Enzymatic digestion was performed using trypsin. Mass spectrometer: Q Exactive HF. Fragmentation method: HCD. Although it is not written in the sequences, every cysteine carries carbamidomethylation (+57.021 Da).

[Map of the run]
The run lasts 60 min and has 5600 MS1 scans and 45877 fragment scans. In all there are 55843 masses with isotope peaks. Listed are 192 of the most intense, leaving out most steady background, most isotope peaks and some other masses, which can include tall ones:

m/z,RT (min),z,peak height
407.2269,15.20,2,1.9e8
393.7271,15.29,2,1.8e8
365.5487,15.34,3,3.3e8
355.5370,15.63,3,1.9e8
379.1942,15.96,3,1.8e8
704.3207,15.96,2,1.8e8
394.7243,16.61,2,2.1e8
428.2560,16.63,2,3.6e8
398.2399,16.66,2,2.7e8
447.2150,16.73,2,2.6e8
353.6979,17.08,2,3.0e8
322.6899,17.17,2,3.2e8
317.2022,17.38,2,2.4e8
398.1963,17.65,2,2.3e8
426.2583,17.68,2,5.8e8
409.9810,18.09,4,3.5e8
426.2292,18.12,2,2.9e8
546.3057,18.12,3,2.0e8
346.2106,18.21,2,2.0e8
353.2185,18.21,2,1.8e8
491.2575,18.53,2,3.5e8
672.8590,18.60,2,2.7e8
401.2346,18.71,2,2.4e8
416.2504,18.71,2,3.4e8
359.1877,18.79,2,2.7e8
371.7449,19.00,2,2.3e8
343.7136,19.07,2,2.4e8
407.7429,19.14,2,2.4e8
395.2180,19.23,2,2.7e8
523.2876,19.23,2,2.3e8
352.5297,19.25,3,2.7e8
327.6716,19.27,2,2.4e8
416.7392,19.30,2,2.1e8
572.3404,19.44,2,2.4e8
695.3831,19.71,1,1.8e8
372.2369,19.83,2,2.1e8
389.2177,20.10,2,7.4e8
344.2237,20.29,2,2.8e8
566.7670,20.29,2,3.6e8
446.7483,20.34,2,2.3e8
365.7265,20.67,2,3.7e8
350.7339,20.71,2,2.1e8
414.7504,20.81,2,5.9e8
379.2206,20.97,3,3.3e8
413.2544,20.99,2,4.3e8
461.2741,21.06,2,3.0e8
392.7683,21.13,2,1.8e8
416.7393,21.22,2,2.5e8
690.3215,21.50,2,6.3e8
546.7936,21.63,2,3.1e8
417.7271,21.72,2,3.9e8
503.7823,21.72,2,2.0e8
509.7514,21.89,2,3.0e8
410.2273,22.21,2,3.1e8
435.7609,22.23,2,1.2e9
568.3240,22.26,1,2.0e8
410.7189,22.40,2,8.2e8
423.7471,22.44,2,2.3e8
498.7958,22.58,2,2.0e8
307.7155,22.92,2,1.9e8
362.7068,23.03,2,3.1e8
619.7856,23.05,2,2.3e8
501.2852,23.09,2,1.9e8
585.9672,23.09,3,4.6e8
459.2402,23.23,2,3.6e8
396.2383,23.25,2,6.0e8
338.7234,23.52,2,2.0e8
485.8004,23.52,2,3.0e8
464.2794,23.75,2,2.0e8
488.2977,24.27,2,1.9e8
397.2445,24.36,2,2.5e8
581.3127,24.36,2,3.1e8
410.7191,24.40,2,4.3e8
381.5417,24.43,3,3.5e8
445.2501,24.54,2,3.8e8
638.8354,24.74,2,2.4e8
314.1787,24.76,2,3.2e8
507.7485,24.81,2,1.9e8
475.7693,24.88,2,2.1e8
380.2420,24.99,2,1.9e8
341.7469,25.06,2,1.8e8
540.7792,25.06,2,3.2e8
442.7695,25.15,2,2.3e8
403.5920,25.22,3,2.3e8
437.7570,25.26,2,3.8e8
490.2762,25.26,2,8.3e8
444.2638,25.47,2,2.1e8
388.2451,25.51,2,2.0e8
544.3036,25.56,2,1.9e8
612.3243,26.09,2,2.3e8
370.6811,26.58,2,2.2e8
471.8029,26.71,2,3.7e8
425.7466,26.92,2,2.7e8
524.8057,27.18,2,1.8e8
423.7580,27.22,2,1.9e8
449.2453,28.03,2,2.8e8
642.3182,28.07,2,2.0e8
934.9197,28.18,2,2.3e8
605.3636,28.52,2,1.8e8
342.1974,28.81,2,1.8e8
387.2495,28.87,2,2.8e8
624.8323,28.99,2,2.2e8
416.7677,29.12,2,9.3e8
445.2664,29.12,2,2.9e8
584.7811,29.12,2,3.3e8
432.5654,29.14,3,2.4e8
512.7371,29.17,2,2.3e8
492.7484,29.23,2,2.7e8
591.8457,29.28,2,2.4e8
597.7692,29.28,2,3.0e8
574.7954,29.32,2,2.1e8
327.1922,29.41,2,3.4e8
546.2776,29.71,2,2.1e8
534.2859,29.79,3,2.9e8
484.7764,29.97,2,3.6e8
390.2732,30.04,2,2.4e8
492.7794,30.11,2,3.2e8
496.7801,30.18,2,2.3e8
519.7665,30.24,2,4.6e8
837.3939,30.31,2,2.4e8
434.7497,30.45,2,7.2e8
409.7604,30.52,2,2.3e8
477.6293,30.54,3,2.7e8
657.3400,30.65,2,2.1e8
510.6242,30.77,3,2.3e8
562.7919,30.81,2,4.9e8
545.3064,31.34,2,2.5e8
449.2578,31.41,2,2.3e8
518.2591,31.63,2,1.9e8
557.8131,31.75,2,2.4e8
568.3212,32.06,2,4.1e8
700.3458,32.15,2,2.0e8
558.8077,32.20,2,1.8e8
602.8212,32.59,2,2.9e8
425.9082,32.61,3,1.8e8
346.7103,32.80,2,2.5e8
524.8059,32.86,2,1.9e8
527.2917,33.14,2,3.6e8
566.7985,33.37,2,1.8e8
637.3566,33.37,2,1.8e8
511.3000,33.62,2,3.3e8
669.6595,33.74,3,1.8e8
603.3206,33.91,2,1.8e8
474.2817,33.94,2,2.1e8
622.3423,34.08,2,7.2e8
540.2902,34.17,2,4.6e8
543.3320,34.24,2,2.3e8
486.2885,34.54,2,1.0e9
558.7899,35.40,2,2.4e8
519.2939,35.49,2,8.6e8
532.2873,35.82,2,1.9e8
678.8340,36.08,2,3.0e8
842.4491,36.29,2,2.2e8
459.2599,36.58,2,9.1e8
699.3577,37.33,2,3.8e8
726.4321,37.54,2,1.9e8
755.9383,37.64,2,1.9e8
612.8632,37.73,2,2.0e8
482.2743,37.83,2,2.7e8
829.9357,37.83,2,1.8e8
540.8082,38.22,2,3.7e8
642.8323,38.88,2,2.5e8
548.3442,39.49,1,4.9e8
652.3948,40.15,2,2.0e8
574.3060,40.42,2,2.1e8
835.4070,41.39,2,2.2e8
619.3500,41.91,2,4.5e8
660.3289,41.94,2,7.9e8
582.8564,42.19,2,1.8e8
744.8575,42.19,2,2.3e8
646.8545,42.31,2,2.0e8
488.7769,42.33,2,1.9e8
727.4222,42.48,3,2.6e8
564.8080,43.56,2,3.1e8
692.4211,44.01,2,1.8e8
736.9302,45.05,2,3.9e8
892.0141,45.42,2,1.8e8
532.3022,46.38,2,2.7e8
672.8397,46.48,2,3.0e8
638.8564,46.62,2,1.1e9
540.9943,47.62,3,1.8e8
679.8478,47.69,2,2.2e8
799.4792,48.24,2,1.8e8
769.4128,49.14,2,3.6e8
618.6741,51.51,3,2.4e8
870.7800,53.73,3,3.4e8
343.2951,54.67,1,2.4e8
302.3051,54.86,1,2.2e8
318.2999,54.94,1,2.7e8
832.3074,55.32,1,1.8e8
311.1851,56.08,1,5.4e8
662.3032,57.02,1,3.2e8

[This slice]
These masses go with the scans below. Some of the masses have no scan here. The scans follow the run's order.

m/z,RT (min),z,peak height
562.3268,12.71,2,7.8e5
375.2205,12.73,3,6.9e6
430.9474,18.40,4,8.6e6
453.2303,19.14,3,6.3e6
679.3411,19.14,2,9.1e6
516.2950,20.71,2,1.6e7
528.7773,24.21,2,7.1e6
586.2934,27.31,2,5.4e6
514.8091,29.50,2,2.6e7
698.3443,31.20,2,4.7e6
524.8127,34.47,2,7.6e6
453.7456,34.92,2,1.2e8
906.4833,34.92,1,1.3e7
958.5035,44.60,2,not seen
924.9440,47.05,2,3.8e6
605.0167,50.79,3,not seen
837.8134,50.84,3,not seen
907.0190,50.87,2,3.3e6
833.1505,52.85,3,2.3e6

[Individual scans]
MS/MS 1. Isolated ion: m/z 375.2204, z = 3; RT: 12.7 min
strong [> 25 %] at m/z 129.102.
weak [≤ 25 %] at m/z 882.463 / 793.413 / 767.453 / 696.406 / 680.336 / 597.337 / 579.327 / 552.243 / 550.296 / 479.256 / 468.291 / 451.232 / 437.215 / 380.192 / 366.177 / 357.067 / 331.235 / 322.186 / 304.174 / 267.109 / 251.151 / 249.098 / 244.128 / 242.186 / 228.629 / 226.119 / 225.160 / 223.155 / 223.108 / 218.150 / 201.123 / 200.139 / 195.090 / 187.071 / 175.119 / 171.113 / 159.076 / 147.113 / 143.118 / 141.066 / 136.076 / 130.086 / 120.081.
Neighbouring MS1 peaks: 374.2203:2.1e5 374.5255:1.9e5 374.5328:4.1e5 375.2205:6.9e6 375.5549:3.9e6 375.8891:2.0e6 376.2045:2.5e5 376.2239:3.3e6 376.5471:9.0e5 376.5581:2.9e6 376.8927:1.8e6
Best match: LKDAVEHIAK [highly likely] or IKDAVEHIAK [less likely]
I/L variants: identical fragment masses.
Fragment annotation for the leading candidate:
129.102 y1-H2O
147.113 y1
130.086 y1-NH3
218.150 y2
597.337 y5
468.291 y4
696.406 y6
380.192 internal EHI
331.235 y3
366.177 internal VEH
201.123 y2-NH3
579.327 y5-H2O
200.139 y2-H2O
793.413 b7
437.215 internal AVEH
767.453 y7
242.186 b2
882.463 y8
322.186 internal HIA
451.232 internal EHIA
225.160 b2-NH3

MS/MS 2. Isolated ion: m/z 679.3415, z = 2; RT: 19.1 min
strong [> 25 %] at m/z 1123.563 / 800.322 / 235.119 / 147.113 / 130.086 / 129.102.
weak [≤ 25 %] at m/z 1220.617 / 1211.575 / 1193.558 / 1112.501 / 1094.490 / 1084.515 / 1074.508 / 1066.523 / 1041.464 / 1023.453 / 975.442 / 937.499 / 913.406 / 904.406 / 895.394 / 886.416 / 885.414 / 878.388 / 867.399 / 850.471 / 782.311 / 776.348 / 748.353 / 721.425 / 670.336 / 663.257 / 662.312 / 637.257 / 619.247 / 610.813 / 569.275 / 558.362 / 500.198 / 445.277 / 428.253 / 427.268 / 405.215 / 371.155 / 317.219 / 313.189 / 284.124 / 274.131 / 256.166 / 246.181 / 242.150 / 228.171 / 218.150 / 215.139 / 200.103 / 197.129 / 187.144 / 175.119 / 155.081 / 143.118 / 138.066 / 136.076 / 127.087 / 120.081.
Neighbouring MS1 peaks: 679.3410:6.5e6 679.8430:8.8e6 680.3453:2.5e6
Best match: HPGESEYLQAVK [almost certain]
Fragment annotation:
235.119 b2
147.113 y1
129.102 y1-H2O
1123.563 y10
130.086 y1-NH3
800.322 b7
1220.617 y11
246.181 y2
136.076 immonium Y
782.311 b7-H2O
317.219 y3
913.406 b8
895.394 b8-H2O
1094.490 b10-H2O
155.081 internal PG
1112.501 b10
274.131 b3-H2O
1023.453 b9-H2O
670.336 p-H2O²⁺
445.277 y4
937.499 y8
284.124 internal PGE
1041.464 b9
242.150 internal LQ
637.257 b6
721.425 y6
558.362 y5
619.247 b6-H2O
610.813 y11²⁺
428.253 y4-NH3
127.087 internal PG-CO
500.198 internal PGESE
200.103 internal QA
1193.558 b11-H2O
371.155 internal PGES
850.471 y7
313.189 internal LQA
886.416 a8+i
427.268 y4-H2O
1211.575 b11
405.215 internal YLQ
885.414 a8
228.171 y2-H2O

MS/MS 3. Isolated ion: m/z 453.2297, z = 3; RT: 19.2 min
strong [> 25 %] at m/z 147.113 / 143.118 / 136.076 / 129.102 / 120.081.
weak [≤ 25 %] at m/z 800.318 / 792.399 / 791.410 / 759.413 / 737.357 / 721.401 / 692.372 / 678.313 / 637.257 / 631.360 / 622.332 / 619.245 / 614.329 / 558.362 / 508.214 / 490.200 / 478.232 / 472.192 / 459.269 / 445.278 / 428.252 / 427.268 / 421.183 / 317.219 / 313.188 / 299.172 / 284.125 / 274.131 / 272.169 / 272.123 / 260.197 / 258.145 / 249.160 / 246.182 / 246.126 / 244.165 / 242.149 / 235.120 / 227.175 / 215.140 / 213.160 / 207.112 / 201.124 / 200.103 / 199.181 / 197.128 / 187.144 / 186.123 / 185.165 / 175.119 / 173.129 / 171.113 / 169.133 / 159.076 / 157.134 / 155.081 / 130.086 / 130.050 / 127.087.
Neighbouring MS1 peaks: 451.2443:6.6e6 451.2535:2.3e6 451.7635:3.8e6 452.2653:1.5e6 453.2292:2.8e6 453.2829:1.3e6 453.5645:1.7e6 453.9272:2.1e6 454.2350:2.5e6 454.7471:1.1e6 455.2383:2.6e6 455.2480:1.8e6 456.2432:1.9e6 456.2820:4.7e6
The same neutral mass as scan 2, in a different charge state and at about the same time. Shared peaks include that scan's b2, b6, b7, y1, y2, y3, y4 and y5.
Best match: HPGESEYLQAVK [almost certain]
Fragment annotation:
136.076 immonium Y
129.102 y1-H2O
147.113 y1
235.120 b2
130.086 y1-NH3
558.362 y5
637.257 b6
445.278 y4
428.252 y4-NH3
317.219 y3
619.245 b6-H2O
246.182 y2
490.200 b5-H2O
800.318 b7
313.188 internal LQA
274.131 b3-H2O
508.214 b5
427.268 y4-H2O
421.183 b4
299.172 internal QAV
284.125 internal PGE

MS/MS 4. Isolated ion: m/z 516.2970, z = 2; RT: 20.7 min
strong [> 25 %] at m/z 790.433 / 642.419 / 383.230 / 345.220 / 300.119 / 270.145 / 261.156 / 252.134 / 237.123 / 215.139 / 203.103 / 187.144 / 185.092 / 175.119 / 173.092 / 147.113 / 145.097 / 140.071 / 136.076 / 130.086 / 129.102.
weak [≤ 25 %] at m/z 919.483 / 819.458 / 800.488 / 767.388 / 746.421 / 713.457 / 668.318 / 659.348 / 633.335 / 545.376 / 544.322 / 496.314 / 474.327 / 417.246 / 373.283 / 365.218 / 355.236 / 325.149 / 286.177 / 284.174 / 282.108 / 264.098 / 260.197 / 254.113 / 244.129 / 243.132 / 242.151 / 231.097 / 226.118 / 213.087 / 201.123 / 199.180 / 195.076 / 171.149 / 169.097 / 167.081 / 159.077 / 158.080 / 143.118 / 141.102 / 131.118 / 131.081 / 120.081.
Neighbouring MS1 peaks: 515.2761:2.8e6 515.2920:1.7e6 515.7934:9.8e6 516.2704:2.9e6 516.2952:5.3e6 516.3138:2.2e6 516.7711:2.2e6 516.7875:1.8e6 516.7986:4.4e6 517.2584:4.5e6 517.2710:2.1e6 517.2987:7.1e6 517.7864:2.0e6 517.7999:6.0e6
Best match: ETSAPATILK at M+1 [highly likely]
Fragment annotation:
642.419 y6
129.102 y1-H2O
147.113 y1
270.145 internal PAT
203.103 a2
130.086 y1-NH3
383.230 internal PATI
300.119 b3-H2O
252.134 internal PAT-H2O
213.087 b2-H2O
260.197 y2
800.488 y8
496.314 internal PATIL
474.327 y4
373.283 y3
713.457 y7
286.177 internal ATI
231.097 b2

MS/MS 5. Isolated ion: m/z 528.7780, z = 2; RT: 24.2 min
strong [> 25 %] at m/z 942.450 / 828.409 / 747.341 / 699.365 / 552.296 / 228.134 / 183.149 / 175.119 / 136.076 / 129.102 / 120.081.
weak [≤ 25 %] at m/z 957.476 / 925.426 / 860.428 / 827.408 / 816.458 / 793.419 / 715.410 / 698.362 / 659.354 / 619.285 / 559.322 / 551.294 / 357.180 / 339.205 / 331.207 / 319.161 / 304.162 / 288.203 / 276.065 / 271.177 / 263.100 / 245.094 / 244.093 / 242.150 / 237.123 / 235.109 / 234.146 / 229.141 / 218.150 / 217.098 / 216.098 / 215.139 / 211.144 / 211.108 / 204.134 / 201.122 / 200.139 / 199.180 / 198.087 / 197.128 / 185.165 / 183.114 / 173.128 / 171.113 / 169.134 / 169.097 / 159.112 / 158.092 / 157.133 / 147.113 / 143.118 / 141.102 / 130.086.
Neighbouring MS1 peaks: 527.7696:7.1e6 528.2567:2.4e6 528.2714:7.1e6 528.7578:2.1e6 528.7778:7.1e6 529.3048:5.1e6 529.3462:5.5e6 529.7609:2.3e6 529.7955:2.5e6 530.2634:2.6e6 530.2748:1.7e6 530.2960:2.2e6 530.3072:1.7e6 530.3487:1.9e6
Best match: VPIQWEER [almost certain]
Fragment annotation:
175.119 y1
747.341 y5
860.428 y6
619.285 y4
197.128 b2
169.134 a2
158.092 y1-NH3
304.162 y2
957.476 y7
Apparently also in the isolation window: INEFGYGVR [z=2] - b2 228.134, y3 331.207, b3 357.180, y5 551.294, y6 698.362, y7 827.408

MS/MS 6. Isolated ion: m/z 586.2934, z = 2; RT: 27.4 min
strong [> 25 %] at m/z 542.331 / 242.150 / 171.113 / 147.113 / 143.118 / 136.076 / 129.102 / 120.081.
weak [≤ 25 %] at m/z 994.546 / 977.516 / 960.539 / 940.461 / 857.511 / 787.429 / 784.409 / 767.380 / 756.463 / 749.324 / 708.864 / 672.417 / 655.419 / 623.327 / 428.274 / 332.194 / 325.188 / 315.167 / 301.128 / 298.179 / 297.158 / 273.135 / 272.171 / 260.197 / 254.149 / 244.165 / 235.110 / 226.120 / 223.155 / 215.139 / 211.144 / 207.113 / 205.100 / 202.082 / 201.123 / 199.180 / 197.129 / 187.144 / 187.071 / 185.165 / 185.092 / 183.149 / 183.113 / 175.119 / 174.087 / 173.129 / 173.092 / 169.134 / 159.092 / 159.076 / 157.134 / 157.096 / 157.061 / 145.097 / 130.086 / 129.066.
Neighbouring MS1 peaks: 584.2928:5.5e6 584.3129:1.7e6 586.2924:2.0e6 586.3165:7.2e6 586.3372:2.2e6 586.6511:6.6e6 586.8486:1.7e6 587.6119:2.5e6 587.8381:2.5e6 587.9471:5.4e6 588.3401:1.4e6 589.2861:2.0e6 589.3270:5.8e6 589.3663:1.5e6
Best match: HYFSVDYLK [more likely than not]
Fragment annotation:
136.076 immonium Y
120.081 immonium F
129.102 y1-H2O
147.113 y1
130.086 y1-NH3
273.135 a2
301.128 b2
260.197 y2
749.324 b6

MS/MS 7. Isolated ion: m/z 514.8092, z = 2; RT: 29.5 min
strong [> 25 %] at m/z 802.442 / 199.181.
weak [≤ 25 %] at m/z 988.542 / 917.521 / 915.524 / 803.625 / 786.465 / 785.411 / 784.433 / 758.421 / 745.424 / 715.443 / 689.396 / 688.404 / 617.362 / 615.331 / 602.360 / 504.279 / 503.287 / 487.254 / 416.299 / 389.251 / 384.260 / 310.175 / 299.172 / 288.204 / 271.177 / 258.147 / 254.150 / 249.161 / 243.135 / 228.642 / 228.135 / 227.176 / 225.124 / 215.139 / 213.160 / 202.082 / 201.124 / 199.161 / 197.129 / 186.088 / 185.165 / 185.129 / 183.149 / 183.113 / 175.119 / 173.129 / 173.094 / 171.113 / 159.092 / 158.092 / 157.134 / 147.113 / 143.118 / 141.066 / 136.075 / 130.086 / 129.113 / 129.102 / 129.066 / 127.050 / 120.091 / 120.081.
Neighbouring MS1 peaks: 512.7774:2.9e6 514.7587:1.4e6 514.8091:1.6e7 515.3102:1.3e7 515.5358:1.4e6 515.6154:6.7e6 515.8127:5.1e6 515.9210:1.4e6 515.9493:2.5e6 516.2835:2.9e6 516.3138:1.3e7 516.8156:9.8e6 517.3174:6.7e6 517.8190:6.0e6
Best match: LLGGAIDTLR [almost certain]
Fragment annotation:
199.181 a2
802.442 y8
175.119 y1
227.176 b2
389.251 y3
215.139 internal TL
915.524 y9
745.424 y7
271.177 y2-NH3
617.362 y5
504.279 y4
171.113 internal LG
197.129 internal TL-H2O
158.092 y1-NH3
186.088 internal GGA
299.172 internal LGGA
157.134 internal AI-CO
228.135 internal LGG
288.204 y2
185.129 internal AI
688.404 y6
143.118 internal LG-CO
785.411 y8-NH3
129.066 internal GA
487.254 y4-NH3
784.433 y8-H2O
129.113 immonium R

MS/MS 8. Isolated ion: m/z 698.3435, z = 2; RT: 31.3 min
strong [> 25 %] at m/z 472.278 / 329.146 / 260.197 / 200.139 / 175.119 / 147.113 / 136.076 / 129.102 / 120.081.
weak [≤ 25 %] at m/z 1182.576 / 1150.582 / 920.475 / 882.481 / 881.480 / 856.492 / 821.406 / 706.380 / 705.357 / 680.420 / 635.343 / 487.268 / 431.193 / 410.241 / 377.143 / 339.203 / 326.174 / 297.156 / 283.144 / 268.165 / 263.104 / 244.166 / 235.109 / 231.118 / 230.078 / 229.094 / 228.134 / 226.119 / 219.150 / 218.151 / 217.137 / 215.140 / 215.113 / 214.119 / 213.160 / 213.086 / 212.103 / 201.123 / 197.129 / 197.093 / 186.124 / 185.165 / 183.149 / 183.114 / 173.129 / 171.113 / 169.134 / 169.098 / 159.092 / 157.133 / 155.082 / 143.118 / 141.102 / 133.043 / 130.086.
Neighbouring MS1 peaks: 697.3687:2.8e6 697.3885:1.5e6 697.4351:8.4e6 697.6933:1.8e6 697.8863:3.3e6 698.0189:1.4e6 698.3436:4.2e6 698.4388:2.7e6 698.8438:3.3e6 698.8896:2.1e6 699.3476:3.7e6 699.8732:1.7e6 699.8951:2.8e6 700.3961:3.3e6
Best match: VNDFVDAYPDLK [almost certain]
Fragment annotation:
120.081 immonium F
129.102 y1-H2O
136.076 immonium Y
472.278 y4
147.113 y1
329.146 b3
260.197 y2
821.406 y7
130.086 y1-NH3
214.119 b2
920.475 y8
706.380 y6
635.343 y5
197.093 b2-NH3
326.174 internal PDL
186.124 a2
1182.576 y10

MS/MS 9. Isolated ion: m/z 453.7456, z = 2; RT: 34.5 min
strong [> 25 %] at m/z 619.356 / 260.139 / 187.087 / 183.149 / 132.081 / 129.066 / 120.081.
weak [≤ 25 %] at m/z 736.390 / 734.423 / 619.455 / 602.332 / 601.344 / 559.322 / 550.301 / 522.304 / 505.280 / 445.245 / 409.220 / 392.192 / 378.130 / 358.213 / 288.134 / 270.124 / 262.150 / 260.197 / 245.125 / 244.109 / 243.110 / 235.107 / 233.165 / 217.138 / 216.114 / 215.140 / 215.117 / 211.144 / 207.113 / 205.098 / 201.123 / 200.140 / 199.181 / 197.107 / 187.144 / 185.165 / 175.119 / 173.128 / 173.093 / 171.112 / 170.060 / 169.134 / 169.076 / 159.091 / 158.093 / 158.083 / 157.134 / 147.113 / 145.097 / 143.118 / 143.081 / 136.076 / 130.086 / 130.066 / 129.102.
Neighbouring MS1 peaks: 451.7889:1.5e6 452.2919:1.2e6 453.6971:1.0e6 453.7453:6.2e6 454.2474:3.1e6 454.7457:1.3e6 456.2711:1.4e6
Best match: TWPLFSR [almost certain]
Fragment annotation:
619.356 y5
260.139 a2
120.081 immonium F
183.149 internal PL-CO
409.220 y3
522.304 y4
211.144 internal PL
288.134 b2
175.119 y1
159.091 immonium W
602.332 y5-NH3
392.192 y3-NH3
245.125 y2-NH3
358.213 internal PLF
262.150 y2
601.344 y5-H2O
235.107 internal FS
158.093 y1-NH3
270.124 b2-H2O
445.245 internal PLFS
505.280 y4-NH3
207.113 internal FS-CO

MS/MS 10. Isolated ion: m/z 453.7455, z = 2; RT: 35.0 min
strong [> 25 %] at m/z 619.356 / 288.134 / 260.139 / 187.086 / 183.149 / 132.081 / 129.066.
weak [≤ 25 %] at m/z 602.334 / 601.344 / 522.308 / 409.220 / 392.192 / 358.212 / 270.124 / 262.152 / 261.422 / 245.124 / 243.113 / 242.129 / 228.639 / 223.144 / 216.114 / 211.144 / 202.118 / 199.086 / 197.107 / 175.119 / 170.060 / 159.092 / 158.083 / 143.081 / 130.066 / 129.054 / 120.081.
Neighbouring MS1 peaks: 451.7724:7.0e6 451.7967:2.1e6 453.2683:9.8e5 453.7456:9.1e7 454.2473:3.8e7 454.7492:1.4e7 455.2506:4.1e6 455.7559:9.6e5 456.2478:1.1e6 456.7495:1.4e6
The same precursor as scan 9. The peaks in common include scan 9's b2, y1, y2, y3, y4 and y5.
Best match: TWPLFSR [almost certain]
Fragment annotation:
619.356 y5
260.139 a2
183.149 internal PL-CO
288.134 b2
409.220 y3
522.308 y4
211.144 internal PL
175.119 y1
159.092 immonium W
120.081 immonium F
392.192 y3-NH3
602.334 y5-NH3
358.212 internal PLF
601.344 y5-H2O
245.124 y2-NH3
262.152 y2
270.124 b2-H2O

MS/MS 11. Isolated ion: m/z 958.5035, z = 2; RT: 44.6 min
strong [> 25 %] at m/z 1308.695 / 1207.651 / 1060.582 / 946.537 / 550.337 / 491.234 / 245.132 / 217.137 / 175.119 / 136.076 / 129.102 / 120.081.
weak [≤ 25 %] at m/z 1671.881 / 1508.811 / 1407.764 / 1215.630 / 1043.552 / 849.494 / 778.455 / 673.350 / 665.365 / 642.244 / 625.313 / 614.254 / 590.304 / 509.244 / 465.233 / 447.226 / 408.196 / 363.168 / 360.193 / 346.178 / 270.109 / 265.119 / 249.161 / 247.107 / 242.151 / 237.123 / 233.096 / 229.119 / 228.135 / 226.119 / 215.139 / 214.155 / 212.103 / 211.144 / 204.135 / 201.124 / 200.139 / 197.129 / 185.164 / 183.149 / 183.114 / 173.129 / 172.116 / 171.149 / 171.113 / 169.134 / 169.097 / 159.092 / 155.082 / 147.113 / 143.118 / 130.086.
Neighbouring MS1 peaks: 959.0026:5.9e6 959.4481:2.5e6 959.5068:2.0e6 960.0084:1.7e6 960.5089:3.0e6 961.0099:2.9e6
Best match: MIYTVTFNPAIDYIVR [almost certain]
Fragment annotation:
946.537 y8
1308.695 y11
217.137 a2
136.076 immonium Y
245.132 b2
1060.582 y9
1207.651 y10
120.081 immonium F
550.337 y4
175.119 y1
491.234 b4-H2O
1407.764 y12
1508.811 y13
201.124 internal TV
265.119 internal YT
247.107 internal YT-H2O
509.244 b4
408.196 b3
665.365 y5
237.123 internal YT-CO
1671.881 y14
590.304 b5-H2O
173.129 internal TV-CO
212.103 internal NP
229.119 internal ID
1043.552 y9-NH3
465.233 internal YTVT
363.168 internal TFN
169.097 internal PA
183.114 internal TV-H2O

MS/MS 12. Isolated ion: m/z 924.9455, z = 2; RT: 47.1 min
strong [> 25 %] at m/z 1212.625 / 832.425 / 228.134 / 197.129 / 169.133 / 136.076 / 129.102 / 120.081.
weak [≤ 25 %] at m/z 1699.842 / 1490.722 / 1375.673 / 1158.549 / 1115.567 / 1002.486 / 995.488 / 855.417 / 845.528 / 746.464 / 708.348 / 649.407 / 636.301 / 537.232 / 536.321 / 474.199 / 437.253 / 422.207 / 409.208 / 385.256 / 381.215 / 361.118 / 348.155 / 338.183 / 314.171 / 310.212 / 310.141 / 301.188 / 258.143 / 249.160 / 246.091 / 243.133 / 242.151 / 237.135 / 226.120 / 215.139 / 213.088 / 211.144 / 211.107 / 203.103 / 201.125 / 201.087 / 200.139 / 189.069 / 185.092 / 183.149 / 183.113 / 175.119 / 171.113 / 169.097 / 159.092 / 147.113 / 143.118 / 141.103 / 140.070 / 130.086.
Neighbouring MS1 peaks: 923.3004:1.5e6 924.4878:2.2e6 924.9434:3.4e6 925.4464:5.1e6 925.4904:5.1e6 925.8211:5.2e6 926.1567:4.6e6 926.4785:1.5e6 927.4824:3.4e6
Best match: LNMDYPLFFCYPLR [almost certain]
Fragment annotation:
136.076 immonium Y
1212.625 y9
120.081 immonium F
228.134 b2
175.119 y1
855.417 y6
1002.486 y7
1375.673 y10
385.256 y3
361.118 internal NMD
200.139 a2
1115.567 y8
708.348 y5
1490.722 y11
474.199 b4
211.107 b2-NH3

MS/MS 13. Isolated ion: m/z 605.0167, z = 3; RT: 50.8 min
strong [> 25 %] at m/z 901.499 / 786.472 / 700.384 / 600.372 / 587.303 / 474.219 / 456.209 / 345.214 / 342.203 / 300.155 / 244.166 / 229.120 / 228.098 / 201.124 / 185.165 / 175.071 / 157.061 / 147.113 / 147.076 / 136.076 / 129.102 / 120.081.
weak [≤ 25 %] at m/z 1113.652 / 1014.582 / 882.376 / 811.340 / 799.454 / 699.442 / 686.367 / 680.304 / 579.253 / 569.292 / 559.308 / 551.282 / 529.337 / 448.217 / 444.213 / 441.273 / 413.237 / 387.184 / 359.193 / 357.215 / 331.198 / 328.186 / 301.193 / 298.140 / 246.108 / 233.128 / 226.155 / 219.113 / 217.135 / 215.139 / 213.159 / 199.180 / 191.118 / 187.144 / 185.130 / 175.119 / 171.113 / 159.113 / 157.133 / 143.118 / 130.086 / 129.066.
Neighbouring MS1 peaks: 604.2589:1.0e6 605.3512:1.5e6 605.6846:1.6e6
Best match: SSAIDIIVIDSVAALTPK [almost certain]
Fragment annotation:
244.166 y2
600.372 y6
587.303 b6
345.214 y3
228.098 b3-H2O
901.499 y9
474.219 b5
229.120 internal ID
185.165 internal IV-CO
201.124 internal ID-CO
147.076 a2
175.071 b2
147.113 y1
786.472 y8
342.203 internal IDI
700.384 b7
129.102 y1-H2O
456.209 b5-H2O
157.061 b2-H2O
300.155 internal AID
569.292 b6-H2O
529.337 y5
246.108 b3
213.159 internal IV
1014.582 y10
799.454 b8
441.273 y4-NH3
157.133 internal AI-CO
413.237 internal AIDI
226.155 y2-H2O
699.442 y7
359.193 b4
185.130 internal AI
215.139 internal LT
559.308 a6
1113.652 y11
130.086 y1-NH3
171.113 internal VA
331.198 a4
187.144 internal LT-CO
328.186 y3-NH3
357.215 internal AALT
143.118 internal VA-CO

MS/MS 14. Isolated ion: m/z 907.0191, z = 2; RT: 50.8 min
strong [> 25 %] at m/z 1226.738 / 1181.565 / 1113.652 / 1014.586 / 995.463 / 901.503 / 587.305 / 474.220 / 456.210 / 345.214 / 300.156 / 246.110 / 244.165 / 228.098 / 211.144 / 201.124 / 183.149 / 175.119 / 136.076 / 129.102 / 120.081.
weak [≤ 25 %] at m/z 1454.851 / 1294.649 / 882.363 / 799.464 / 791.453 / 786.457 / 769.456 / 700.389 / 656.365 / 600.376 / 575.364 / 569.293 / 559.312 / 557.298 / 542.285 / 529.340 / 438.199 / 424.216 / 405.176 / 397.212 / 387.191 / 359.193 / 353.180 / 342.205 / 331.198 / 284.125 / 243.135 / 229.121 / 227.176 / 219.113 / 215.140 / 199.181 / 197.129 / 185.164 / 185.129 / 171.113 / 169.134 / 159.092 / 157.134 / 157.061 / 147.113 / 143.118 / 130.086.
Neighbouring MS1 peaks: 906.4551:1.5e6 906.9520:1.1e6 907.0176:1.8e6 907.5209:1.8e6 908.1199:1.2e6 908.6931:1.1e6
Same neutral mass as scan 13, at another charge and at about the same time. Shared peaks include that scan's y1, y2, y3, y5, y6, y9, y10 and y11.
Best match: SSAIDIIVIDSVAALTPK [almost certain]
Fragment annotation:
228.098 b3-H2O
1113.652 y11
474.220 b5
1014.586 y10
1226.738 y12
456.210 b5-H2O
244.165 y2
587.305 b6
345.214 y3
129.102 y1-H2O
246.110 b3
300.156 internal AID
201.124 internal ID-CO
901.503 y9
147.113 y1
569.293 b6-H2O
229.121 internal ID
359.193 b4
1454.851 y14
157.134 internal AI-CO
342.205 internal IDI
157.061 b2-H2O
185.129 internal AI
600.376 y6
197.129 internal LT-H2O
700.389 b7
331.198 a4
387.191 internal SAID
215.140 internal LT
171.113 internal VA
529.340 y5
559.312 a6
199.181 internal II-CO
799.464 b8
227.176 internal II
143.118 internal VA-CO
130.086 y1-NH3

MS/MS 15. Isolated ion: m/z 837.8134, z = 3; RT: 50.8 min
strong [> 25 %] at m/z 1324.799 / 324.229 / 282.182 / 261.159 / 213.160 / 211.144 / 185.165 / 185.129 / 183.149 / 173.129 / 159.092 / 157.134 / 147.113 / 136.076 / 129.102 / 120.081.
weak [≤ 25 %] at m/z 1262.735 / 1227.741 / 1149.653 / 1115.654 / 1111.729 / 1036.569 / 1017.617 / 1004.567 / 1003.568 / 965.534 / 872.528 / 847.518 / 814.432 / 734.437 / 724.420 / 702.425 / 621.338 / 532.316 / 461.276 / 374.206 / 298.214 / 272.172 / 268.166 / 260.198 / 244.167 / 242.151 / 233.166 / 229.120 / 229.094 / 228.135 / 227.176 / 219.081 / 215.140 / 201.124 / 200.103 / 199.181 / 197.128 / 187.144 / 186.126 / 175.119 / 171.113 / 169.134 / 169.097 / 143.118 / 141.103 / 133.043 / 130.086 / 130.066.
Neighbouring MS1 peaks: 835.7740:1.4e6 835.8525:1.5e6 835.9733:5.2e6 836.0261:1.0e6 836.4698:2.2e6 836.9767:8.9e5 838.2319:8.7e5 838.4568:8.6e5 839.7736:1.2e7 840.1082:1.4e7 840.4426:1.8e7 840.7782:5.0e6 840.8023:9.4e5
Best match: IVSSVVNDIIM[+15.9949]PPLGLLIGGVNFK [highly likely]
Fragment annotation:
120.081 immonium F
129.102 y1-H2O
185.165 a2
147.113 y1
1324.799 y13
213.160 b2
282.182 b3-H2O
621.338 y6
130.086 y1-NH3
1017.617 y10
814.432 b8
1004.567 y19-H2O²⁺
1227.741 y12
268.166 internal PLG
228.135 internal IGG

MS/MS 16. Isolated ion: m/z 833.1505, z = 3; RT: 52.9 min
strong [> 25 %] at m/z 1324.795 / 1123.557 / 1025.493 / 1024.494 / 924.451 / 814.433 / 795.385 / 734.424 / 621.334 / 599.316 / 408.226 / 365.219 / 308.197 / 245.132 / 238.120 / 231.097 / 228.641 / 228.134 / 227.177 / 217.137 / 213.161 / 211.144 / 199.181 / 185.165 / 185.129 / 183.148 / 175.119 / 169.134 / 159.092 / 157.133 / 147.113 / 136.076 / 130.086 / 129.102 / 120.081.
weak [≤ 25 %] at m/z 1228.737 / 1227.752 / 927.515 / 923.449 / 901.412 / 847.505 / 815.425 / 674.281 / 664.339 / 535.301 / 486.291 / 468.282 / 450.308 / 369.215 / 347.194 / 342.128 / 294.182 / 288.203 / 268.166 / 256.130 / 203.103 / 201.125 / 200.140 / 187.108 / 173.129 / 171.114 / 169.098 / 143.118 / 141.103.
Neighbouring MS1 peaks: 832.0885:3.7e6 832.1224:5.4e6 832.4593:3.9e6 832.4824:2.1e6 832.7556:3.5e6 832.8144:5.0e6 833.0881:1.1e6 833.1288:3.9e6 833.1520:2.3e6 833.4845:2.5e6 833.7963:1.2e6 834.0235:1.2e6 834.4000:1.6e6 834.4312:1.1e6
Best match: IVSSVVNDIIMPPLGLLIGGVNFK at M+2 [almost certain]
Fragment annotation:
120.081 immonium F
621.334 y6
129.102 y1-H2O
185.165 a2
147.113 y1
734.424 y7
213.161 b2
365.219 internal PPLG
1324.795 y13
130.086 y1-NH3
228.134 internal IGG
814.433 b8
308.197 internal PPL
408.226 y3
294.182 y2
847.505 y8
1227.752 y12
268.166 internal PLG
486.291 b5
927.515 b9
468.282 b5-H2O
369.215 b4-H2O

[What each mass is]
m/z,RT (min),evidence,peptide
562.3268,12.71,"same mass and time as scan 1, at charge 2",LKDAVEHIAK
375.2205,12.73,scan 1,LKDAVEHIAK
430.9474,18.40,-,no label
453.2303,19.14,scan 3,HPGESEYLQAVK
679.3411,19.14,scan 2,HPGESEYLQAVK
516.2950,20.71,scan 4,ETSAPATILK at M+1
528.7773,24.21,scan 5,VPIQWEER
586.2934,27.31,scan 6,HYFSVDYLK (uncertain)
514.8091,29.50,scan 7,LLGGAIDTLR
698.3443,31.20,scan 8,VNDFVDAYPDLK
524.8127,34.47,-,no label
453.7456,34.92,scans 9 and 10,TWPLFSR
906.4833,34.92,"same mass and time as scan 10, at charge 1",TWPLFSR
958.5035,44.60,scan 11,MIYTVTFNPAIDYIVR
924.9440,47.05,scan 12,LNMDYPLFFCYPLR
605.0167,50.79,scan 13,SSAIDIIVIDSVAALTPK
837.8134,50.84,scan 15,IVSSVVNDIIM[+15.9949]PPLGLLIGGVNFK
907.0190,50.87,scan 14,SSAIDIIVIDSVAALTPK
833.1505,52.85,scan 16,IVSSVVNDIIMPPLGLLIGGVNFK at M+2